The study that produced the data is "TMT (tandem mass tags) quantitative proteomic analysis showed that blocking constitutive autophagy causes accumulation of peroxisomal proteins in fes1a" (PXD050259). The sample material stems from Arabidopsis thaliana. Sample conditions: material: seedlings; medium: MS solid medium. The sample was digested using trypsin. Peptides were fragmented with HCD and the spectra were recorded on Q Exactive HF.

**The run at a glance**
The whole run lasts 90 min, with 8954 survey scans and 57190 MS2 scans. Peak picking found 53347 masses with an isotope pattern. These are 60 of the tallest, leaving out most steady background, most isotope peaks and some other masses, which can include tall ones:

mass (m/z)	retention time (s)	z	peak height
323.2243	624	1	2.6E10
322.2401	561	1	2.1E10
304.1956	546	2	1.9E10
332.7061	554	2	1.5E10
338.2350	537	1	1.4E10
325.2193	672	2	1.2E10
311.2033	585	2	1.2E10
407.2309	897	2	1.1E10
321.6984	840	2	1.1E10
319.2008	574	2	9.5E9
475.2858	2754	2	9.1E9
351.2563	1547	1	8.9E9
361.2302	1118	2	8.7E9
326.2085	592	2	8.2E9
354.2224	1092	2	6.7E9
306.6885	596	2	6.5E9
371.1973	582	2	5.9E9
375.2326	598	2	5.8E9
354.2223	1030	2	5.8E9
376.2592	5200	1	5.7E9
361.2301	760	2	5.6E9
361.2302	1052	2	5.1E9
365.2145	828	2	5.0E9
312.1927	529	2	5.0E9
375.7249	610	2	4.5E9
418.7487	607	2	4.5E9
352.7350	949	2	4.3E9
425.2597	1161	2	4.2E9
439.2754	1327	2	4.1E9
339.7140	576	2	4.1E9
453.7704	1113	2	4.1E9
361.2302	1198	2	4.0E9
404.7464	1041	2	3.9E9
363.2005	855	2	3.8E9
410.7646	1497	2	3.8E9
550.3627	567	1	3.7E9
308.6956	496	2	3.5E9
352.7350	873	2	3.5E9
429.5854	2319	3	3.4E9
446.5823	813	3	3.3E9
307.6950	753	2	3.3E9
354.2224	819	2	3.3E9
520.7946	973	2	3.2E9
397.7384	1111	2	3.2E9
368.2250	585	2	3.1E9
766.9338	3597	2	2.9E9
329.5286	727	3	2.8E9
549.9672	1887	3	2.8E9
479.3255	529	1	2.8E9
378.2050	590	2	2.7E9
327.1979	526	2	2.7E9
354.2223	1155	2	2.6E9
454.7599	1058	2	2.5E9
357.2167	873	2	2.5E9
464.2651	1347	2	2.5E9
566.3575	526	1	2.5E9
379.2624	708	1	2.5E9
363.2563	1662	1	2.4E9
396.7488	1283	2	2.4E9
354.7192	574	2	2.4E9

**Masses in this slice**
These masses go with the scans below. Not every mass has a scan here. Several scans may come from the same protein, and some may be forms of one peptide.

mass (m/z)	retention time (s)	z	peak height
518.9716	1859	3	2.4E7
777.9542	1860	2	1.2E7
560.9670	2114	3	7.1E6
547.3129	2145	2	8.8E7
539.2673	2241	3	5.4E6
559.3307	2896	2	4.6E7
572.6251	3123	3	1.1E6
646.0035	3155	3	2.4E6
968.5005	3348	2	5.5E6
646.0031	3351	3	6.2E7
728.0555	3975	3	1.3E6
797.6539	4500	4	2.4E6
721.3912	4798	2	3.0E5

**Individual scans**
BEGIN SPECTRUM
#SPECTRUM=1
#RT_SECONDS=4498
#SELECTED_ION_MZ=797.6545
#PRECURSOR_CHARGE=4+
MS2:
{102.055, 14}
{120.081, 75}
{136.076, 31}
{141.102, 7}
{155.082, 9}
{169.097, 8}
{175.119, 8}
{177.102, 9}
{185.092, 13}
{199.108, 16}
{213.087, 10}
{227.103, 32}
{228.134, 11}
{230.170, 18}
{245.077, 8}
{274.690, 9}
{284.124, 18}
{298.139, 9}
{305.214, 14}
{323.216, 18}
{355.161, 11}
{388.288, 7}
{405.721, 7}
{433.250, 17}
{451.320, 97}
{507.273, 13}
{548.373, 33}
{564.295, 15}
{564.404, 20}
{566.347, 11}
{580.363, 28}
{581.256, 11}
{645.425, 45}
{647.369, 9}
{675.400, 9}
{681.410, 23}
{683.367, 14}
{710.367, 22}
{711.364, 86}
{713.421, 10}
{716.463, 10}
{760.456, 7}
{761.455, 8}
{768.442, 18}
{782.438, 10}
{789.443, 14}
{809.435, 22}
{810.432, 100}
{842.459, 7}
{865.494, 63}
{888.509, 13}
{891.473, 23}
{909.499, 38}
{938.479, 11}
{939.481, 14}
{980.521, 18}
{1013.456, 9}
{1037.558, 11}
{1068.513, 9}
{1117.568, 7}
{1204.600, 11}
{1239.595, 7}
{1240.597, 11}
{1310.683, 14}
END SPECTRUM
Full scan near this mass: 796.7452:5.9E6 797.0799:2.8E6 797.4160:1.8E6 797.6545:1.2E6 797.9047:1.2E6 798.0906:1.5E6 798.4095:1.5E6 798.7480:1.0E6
First choice: [TMTpro]-SDGFVVQTGDPEGPAEGFIDPSTEK[TMTpro]
Reliability: 99%
Not ruled out: none
Source protein: Peptidyl-prolyl cis-trans isomerase CYP38, chloroplastic (CYP38, Q9SSA5)
Labelled peaks: 451.320 is y1, 580.363 is y2, 681.410 is y3, 768.442 is y4, 865.494 is y5, 433.250 is y5^2, 980.521 is y6, 939.481 is y15^2, 507.273 is b2, 564.295 is b3, 711.364 is b4, 810.432 is b5, 909.499 is b6, 1037.558 is b7, 683.367 is a4, 782.438 is a5, 141.102 is int(PA-CO), 155.082 is int(GP), 169.097 is int(PA), 185.092 is int(PS), 199.108 is int(PE-CO), 213.087 is int(DP), 227.103 is int(PE), 228.134 is int(VQ), 284.124 is int(PEG), 298.139 is int(PAE), 355.161 is int(EGPA), 581.256 is int(PEGPAE), 102.055 is immonium E, 120.081 is immonium F, 305.214 is whole tag

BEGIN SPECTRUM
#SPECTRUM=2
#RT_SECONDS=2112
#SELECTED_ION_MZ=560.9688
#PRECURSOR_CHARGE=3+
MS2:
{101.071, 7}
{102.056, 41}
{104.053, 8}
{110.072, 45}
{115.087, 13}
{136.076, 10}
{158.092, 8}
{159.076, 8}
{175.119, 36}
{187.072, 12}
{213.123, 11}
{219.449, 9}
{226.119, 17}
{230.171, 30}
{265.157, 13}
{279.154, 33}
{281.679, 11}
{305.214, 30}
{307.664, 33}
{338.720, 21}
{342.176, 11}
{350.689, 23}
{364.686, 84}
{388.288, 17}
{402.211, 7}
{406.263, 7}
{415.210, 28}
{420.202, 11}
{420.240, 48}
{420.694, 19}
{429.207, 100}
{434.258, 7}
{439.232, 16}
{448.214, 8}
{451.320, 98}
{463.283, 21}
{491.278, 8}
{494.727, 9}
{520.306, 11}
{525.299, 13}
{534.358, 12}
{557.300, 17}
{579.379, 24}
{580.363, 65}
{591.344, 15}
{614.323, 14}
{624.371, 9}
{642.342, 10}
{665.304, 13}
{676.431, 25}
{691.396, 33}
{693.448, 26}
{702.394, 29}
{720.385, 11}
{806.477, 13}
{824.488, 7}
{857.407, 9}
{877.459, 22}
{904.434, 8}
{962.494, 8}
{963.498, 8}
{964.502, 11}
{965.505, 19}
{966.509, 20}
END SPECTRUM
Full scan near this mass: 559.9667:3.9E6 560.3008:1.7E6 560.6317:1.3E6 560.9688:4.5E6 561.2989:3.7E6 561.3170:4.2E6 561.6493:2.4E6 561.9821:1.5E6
First choice: [TMTpro]-DHGNEMIEK[TMTpro]
Reliability: 99%
Not ruled out: none
Source protein: Peptidyl-prolyl cis-trans isomerase CYP38, chloroplastic (CYP38, Q9SSA5)
Labelled peaks: 451.320 is y1, 580.363 is y2, 693.448 is y3, 824.488 is y4, 420.240 is b1, 557.300 is b2, 279.154 is b2^2, 614.323 is b3, 307.664 is b3^2, 364.686 is b4^2, 857.407 is b5, 429.207 is b5^2, 494.727 is b6^2, 281.679 is y2-H2O^2, 806.477 is y4-H2O, 420.202 is b5-H2O^2, 420.694 is b5-NH3^2, 102.056 is immonium E, 104.053 is immonium M, 110.072 is immonium H, 305.214 is whole tag

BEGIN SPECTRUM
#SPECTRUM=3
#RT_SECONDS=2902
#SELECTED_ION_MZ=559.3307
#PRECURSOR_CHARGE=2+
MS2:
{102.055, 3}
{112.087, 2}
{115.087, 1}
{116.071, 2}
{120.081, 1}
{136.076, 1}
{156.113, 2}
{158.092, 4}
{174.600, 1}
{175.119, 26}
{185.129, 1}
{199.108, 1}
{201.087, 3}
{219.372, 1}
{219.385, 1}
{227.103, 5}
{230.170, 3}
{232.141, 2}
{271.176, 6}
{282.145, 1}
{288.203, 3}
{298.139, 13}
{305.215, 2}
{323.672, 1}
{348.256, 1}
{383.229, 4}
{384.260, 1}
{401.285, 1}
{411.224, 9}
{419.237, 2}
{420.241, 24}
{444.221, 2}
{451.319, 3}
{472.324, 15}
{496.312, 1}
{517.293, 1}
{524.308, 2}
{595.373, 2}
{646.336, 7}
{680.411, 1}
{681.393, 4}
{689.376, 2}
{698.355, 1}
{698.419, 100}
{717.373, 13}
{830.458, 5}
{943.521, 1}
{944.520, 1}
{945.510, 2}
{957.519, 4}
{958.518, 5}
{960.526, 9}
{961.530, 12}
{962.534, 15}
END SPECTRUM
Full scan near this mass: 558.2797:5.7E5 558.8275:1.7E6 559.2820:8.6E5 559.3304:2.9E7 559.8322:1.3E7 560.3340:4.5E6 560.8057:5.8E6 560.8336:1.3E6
First choice: [TMTpro]-DPEALLR
Reliability: 60%
Not ruled out: [TMTpro]-DPEAIIR, 35%
These differ only by I and L, which have the same mass.
Source protein: Peptidyl-prolyl cis-trans isomerase CYP38, chloroplastic (CYP38, Q9SSA5) (or a close relative)
Labelled peaks (first sequence): 175.119 is y1, 288.203 is y2, 401.285 is y3, 472.324 is y4, 698.419 is y6, 420.241 is b1, 517.293 is b2, 646.336 is b3, 717.373 is b4, 830.458 is b5, 158.092 is y1-NH3, 271.176 is y2-NH3, 384.260 is y3-NH3, 680.411 is y6-H2O, 681.393 is y6-NH3, 689.376 is a4, 185.129 is int(AL), 199.108 is int(PE-CO), 201.087 is int(EA), 227.103 is int(PE), 298.139 is int(PEA), 411.224 is int(PEAL), 524.308 is int(PEALL), 102.055 is immonium E, 112.087 is immonium R-NH3, 305.215 is whole tag

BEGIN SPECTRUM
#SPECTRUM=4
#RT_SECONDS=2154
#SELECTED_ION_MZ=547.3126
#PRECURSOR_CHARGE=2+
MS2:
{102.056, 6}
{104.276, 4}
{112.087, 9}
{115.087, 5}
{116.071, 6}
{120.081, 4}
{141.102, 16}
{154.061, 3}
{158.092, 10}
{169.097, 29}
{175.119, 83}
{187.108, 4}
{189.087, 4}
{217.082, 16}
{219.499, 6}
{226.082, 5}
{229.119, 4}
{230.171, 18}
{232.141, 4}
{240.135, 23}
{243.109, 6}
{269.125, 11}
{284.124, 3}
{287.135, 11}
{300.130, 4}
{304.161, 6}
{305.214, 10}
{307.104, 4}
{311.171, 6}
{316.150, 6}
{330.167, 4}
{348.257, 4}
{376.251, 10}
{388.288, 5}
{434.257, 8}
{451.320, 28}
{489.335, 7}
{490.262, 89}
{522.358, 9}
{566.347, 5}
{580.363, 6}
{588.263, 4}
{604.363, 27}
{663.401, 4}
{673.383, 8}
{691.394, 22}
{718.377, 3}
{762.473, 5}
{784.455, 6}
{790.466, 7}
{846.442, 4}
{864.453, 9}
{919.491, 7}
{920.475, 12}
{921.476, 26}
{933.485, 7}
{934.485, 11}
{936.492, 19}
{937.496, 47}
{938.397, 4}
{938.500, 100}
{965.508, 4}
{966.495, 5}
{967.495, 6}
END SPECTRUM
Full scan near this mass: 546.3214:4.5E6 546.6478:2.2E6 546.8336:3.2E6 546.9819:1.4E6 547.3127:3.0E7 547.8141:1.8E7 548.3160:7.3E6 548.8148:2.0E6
First choice: [TMTpro]-ALDSVER
Reliability: 98%
Not ruled out: none
Source protein: Peptidyl-prolyl cis-trans isomerase CYP38, chloroplastic (CYP38, Q9SSA5)
Labelled peaks: 175.119 is y1, 304.161 is y2, 490.262 is y4, 718.377 is y6, 376.251 is b1, 489.335 is b2, 604.363 is b3, 691.394 is b4, 790.466 is b5, 158.092 is y1-NH3, 287.135 is y2-NH3, 588.263 is y5-NH3, 673.383 is b4-H2O, 348.257 is a1, 663.401 is a4, 762.473 is a5, 316.150 is int(LDS), 102.056 is immonium E, 112.087 is immonium R-NH3, 305.214 is whole tag

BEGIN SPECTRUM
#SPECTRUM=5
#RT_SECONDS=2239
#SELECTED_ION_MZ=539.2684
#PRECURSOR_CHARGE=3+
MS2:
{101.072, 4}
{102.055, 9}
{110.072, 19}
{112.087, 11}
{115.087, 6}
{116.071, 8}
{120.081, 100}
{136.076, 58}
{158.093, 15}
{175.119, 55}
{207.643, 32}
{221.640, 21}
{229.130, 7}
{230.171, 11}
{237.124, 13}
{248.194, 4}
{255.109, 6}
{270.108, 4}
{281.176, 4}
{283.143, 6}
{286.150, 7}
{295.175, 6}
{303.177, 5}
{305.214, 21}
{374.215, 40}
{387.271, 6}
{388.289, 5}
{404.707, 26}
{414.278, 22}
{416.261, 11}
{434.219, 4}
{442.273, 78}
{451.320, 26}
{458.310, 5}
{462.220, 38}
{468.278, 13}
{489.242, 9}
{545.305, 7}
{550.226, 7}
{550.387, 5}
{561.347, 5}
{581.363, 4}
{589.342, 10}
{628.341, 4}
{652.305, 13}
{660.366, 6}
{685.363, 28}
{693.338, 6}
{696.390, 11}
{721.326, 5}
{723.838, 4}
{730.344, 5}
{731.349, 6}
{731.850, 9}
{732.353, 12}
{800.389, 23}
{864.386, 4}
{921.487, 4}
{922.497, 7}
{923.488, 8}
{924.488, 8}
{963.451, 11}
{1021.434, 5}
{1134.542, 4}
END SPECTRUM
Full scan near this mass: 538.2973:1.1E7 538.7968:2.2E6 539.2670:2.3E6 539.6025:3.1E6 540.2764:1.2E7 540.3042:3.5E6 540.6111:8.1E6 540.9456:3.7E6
First choice: [TMTpro]-HFYDGM[Oxidation]EIQR
Reliability: 99%
Not ruled out: none
Source protein: Peptidyl-prolyl cis-trans isomerase CYP38, chloroplastic (CYP38, Q9SSA5)
Labelled peaks: 175.119 is y1, 303.177 is y2, 416.261 is y3, 545.305 is y4, 864.386 is y7, 442.273 is b1, 221.640 is b1^2, 589.342 is b2, 295.175 is b2^2, 434.219 is b4^2, 158.093 is y1-NH3, 286.150 is y2-NH3, 628.341 is y5-CH4SO, 685.363 is y6-CH4SO, 731.349 is y6-H2O, 800.389 is y7-CH4SO, 963.451 is y8-CH4SO, 414.278 is a1, 561.347 is a2, 101.072 is immonium Q, 102.055 is immonium E, 110.072 is immonium H, 112.087 is immonium R-NH3, 120.081 is immonium F, 136.076 is immonium Y, 305.214 is whole tag

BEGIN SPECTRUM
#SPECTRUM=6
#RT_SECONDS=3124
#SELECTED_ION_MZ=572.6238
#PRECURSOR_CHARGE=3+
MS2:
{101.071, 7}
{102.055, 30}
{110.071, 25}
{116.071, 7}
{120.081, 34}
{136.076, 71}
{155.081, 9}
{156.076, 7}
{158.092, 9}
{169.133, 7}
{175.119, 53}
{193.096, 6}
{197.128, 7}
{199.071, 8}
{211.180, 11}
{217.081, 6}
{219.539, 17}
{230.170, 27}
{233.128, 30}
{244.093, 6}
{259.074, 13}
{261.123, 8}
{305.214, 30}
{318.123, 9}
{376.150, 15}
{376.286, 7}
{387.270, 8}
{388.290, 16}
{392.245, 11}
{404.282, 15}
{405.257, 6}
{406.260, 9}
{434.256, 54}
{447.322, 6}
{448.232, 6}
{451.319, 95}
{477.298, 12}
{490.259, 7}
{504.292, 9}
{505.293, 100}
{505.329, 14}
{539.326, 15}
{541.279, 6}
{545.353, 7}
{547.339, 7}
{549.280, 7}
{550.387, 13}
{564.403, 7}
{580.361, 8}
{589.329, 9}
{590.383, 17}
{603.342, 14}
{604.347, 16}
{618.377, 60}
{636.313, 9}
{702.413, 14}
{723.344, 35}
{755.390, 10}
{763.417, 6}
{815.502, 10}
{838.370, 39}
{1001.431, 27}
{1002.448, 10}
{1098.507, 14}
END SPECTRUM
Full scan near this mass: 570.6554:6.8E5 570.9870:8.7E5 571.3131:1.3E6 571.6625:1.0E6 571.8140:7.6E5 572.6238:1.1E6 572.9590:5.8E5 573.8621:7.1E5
First choice: [TMTpro]-EAIPYDSSTLC[Carbamidomethyl]R
Reliability: 99%
Not ruled out: none
Source protein: Mevalonate kinase (At5g27450, P46086)
Labelled peaks: 175.119 is y1, 448.232 is y3, 549.280 is y4, 636.313 is y5, 723.344 is y6, 838.370 is y7, 1001.431 is y8, 434.256 is b1, 505.293 is b2, 618.377 is b3, 158.092 is y1-NH3, 318.123 is y2-NH3, 406.260 is a1, 477.298 is a2, 590.383 is a3, 233.128 is int(PY-CO), 261.123 is int(PY), 376.150 is int(PYD), 102.055 is immonium E, 136.076 is immonium Y, 305.214 is whole tag

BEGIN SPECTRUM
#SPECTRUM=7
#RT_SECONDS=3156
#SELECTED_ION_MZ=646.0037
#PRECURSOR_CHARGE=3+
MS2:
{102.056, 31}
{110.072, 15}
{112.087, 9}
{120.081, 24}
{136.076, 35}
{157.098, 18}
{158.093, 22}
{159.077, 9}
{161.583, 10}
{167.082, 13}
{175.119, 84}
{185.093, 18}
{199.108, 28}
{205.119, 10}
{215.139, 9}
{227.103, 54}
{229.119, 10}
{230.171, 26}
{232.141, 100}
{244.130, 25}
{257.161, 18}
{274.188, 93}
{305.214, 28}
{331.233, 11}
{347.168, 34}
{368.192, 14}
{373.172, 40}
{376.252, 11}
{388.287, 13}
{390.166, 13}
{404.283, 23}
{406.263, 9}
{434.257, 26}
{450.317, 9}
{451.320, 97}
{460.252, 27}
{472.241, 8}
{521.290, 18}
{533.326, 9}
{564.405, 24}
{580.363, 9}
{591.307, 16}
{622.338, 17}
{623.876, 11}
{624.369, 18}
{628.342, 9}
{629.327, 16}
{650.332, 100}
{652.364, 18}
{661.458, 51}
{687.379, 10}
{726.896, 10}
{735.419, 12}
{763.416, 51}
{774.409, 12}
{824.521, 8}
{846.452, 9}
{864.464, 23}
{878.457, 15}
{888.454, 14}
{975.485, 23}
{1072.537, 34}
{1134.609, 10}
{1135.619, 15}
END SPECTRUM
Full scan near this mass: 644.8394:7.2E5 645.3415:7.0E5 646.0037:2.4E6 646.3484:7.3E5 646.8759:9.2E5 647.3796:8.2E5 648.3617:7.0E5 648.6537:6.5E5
First choice: [TMTpro]-ESELTPSNSNILDGR
Reliability: 99%
Not ruled out: none
Source protein: Peptidyl-prolyl cis-trans isomerase CYP38, chloroplastic (CYP38, Q9SSA5)
Labelled peaks: 175.119 is y1, 232.141 is y2, 347.168 is y3, 460.252 is y4, 687.379 is y6, 774.409 is y7, 888.454 is y8, 975.485 is y9, 1072.537 is y10, 434.257 is b1, 521.290 is b2, 650.332 is b3, 763.416 is b4, 864.464 is b5, 158.093 is y1-NH3, 846.452 is b5-H2O, 406.263 is a1, 622.338 is a3, 735.419 is a4, 102.056 is immonium E, 112.087 is immonium R-NH3, 305.214 is whole tag

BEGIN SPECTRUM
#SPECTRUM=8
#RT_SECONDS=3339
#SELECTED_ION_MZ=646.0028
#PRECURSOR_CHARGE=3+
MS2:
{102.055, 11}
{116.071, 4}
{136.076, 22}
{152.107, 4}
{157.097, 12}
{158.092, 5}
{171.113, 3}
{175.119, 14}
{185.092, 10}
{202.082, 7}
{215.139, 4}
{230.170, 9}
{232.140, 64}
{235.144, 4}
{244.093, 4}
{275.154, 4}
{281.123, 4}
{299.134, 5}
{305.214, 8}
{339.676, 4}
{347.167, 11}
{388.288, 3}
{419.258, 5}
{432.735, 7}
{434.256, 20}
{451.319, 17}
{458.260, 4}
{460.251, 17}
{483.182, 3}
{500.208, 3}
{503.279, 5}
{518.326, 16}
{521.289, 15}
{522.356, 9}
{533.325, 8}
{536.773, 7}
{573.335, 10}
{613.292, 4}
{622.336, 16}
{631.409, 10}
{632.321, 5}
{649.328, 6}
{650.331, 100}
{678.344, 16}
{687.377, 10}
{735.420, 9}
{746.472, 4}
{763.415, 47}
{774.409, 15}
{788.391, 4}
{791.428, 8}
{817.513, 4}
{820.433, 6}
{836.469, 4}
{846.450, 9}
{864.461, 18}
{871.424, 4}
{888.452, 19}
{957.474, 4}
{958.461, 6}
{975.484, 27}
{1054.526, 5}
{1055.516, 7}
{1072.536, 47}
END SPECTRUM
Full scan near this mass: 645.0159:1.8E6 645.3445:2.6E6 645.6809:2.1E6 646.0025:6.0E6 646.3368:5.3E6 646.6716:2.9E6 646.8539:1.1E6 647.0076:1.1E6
Same precursor as scan 7, but 3 min later. Shared peaks include scan 7's y2, y3, y4, y6, y7, y8, y9 and y10.
First choice: [TMTpro]-ESELTPSNSNILDGR
Reliability: 99%
Not ruled out: none
Source protein: Peptidyl-prolyl cis-trans isomerase CYP38, chloroplastic (CYP38, Q9SSA5)
Labelled peaks: 175.119 is y1, 232.140 is y2, 347.167 is y3, 460.251 is y4, 573.335 is y5, 687.377 is y6, 774.409 is y7, 888.452 is y8, 975.484 is y9, 1072.536 is y10, 536.773 is y10^2, 434.256 is b1, 521.289 is b2, 650.331 is b3, 763.415 is b4, 864.461 is b5, 158.092 is y1-NH3, 871.424 is y8-NH3, 957.474 is y9-H2O, 958.461 is y9-NH3, 1054.526 is y10-H2O, 1055.516 is y10-NH3, 503.279 is b2-H2O, 632.321 is b3-H2O, 846.450 is b5-H2O, 622.336 is a3, 735.420 is a4, 836.469 is a5, 157.097 is int(PS-CO), 185.092 is int(PS), 202.082 is int(SN), 215.139 is int(LT), 281.123 is int(PSN-H2O), 299.134 is int(PSN), 500.208 is int(PSNSN), 613.292 is int(PSNSNI), 102.055 is immonium E, 305.214 is whole tag

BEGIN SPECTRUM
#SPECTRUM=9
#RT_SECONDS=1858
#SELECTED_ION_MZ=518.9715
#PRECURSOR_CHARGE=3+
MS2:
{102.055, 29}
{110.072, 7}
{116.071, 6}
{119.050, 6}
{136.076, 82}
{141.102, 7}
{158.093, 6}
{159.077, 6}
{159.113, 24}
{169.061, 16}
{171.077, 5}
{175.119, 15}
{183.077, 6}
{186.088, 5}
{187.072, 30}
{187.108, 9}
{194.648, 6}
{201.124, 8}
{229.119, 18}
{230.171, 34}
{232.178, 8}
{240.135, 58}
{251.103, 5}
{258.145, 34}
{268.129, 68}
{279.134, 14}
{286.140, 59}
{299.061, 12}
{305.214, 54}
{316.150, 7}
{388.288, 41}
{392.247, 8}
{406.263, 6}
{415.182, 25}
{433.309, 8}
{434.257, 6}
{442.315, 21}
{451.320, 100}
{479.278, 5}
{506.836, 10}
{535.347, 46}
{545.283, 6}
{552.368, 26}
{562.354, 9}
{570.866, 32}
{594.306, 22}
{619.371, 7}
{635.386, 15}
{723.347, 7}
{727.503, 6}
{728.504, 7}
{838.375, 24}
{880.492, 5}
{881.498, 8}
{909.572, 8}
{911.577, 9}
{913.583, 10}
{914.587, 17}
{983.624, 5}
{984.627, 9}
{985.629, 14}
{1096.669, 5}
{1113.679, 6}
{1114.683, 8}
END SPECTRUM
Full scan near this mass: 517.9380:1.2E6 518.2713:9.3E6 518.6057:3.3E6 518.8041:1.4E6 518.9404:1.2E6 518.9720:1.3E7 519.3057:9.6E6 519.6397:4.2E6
First choice: [Acetyl]-GSVEAGEK[TMTpro]K[TMTpro]
Reliability: 99%
Not ruled out: none
Source protein: Cinnamyl alcohol dehydrogenase 4 (CAD4, P48523)
Labelled peaks: 451.320 is y1, 442.315 is y2^2, 506.836 is y3^2, 535.347 is y4^2, 570.866 is y5^2, 635.386 is y6^2, 187.072 is b2, 286.140 is b3, 415.182 is b4, 433.309 is y1-H2O, 562.354 is y5-NH3^2, 169.061 is b2-H2O, 268.129 is b3-H2O, 159.077 is a2, 258.145 is a3, 316.150 is int(SVE), 619.371 is int(GEK[TMTpro]), 102.055 is immonium E, 305.214 is whole tag

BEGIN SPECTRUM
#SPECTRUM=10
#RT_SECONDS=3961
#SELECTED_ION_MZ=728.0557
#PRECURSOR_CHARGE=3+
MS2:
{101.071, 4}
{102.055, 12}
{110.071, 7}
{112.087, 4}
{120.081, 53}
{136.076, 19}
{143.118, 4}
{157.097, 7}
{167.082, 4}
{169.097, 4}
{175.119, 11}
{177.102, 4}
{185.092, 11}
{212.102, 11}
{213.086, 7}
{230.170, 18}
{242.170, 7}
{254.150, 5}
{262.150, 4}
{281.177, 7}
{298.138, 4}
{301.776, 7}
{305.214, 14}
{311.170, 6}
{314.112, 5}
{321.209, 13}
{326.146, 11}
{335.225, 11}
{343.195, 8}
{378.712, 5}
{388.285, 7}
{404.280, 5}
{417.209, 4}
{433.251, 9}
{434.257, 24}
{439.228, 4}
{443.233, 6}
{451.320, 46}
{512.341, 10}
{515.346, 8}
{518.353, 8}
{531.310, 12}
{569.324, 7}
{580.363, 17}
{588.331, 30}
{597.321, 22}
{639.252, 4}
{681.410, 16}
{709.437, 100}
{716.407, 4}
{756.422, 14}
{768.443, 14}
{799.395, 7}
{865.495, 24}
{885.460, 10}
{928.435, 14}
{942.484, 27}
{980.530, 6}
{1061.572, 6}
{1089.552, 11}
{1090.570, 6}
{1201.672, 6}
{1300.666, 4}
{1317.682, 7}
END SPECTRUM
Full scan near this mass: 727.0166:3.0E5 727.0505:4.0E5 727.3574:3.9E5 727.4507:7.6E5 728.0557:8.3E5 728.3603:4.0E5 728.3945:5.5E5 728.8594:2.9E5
Relative to scan 1, this peptide measures about 1005.44 Da lighter. The peaks in common include that scan's y1, y2, y3, y4, y5, y5^2 and y6.
First choice: [TMTpro]-PEGPAEGFIDPSTEK[TMTpro]
Reliability: 99%
Not ruled out: none
Source protein: Peptidyl-prolyl cis-trans isomerase CYP38, chloroplastic (CYP38, Q9SSA5)
Labelled peaks: 451.320 is y1, 580.363 is y2, 681.410 is y3, 768.443 is y4, 865.495 is y5, 433.251 is y5^2, 980.530 is y6, 531.310 is b2, 588.331 is b3, 756.422 is b5, 885.460 is b6, 942.484 is b7, 1089.552 is b8, 298.138 is int(PAE), 102.055 is immonium E, 120.081 is immonium F, 305.214 is whole tag

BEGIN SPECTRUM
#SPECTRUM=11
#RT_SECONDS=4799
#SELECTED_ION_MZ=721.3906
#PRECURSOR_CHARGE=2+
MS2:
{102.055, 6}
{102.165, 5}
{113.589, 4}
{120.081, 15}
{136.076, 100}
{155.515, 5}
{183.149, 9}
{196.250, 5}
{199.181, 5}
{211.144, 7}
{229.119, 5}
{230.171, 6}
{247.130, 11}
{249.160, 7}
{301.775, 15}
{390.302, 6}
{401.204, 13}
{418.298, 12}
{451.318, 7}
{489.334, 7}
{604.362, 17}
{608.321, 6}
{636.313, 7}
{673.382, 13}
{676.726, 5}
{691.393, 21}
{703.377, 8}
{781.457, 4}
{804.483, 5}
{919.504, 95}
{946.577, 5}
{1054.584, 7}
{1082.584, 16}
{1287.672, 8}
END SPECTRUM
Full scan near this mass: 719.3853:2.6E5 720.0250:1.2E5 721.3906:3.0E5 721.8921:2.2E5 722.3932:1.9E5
First choice: [TMTpro]-LADSLDYIID
Reliability: 99%
Not ruled out: none
Source protein: Cinnamyl alcohol dehydrogenase 4 (CAD4, P48523)
Labelled peaks: 247.130 is y2, 418.298 is b1, 489.334 is b2, 604.362 is b3, 691.393 is b4, 804.483 is b5, 919.504 is b6, 229.119 is y2-H2O, 673.382 is b4-H2O, 390.302 is a1, 136.076 is immonium Y

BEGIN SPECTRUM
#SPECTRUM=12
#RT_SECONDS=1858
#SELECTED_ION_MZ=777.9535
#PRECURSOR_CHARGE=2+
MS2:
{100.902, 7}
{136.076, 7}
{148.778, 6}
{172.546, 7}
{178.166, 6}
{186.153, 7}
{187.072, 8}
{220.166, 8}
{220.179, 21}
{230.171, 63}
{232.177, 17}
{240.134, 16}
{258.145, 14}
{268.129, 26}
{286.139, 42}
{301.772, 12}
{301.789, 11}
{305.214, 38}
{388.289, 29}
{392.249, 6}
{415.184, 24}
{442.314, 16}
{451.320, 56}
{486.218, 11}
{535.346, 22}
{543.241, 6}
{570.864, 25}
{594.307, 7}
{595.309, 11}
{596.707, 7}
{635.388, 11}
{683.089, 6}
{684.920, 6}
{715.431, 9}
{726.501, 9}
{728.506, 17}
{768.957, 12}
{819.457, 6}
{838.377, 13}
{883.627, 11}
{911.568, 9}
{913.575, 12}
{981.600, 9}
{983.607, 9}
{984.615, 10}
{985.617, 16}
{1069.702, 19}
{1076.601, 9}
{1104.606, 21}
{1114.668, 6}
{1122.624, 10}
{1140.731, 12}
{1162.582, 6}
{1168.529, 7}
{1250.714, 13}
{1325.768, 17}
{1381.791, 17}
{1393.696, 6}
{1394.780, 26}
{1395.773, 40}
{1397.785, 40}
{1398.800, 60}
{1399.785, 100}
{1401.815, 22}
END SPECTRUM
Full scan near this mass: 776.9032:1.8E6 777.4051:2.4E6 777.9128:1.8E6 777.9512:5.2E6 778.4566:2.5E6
The same neutral mass as scan 9, at another charge and at about the same time. Shared peaks include that scan's b2, b3, b4, y1, y4^2, y5^2 and y6^2.
First choice: [Acetyl]-GSVEAGEK[TMTpro]K[TMTpro]
Reliability: 99%
Not ruled out: none
Source protein: Cinnamyl alcohol dehydrogenase 4 (CAD4, P48523)
Labelled peaks: 451.320 is y1, 883.627 is y2, 1069.702 is y4, 535.346 is y4^2, 1140.731 is y5, 570.864 is y5^2, 635.388 is y6^2, 684.920 is y7^2, 187.072 is b2, 286.139 is b3, 415.184 is b4, 486.218 is b5, 543.241 is b6, 1104.606 is b8, 268.129 is b3-H2O, 258.145 is a3, 768.957 is prec-H2O^2, 305.214 is whole tag

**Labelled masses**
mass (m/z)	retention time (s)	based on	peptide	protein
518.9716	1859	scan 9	[Acetyl]-GSVEAGEK[TMTpro]K[TMTpro]	CAD4
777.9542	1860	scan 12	[Acetyl]-GSVEAGEK[TMTpro]K[TMTpro]	CAD4
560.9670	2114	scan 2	[TMTpro]-DHGNEMIEK[TMTpro]	CYP38
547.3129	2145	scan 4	[TMTpro]-ALDSVER	CYP38
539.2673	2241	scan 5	[TMTpro]-HFYDGM[Oxidation]EIQR	CYP38
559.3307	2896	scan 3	[TMTpro]-DPEALLR (I or L uncertain)	CYP38 (or a close relative)
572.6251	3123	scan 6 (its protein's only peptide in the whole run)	[TMTpro]-EAIPYDSSTLC[Carbamidomethyl]R	At5g27450 (rests on one peptide)
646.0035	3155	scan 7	[TMTpro]-ESELTPSNSNILDGR	CYP38
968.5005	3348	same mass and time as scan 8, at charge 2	[TMTpro]-ESELTPSNSNILDGR	CYP38
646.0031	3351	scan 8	[TMTpro]-ESELTPSNSNILDGR	CYP38
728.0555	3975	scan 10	[TMTpro]-PEGPAEGFIDPSTEK[TMTpro]	CYP38
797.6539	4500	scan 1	[TMTpro]-SDGFVVQTGDPEGPAEGFIDPSTEK[TMTpro]	CYP38
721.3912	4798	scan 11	[TMTpro]-LADSLDYIID	CAD4

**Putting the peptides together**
- Scans 1, 2, 3, 4, 5, 7, 8 and 10: 7 peptides of Peptidyl-prolyl cis-trans isomerase CYP38, chloroplastic (CYP38, Q9SSA5). These scans cover residues 102-108, 139-145, 171-179, 281-315 and 379-393 of its 437 residues. 1 of the peptides could also come from a close relative.
- Scans 9, 11 and 12: 2 peptides of Cinnamyl alcohol dehydrogenase 4 (CAD4, P48523). These scans cover residues 2-10 and 242-251 of its 365 residues.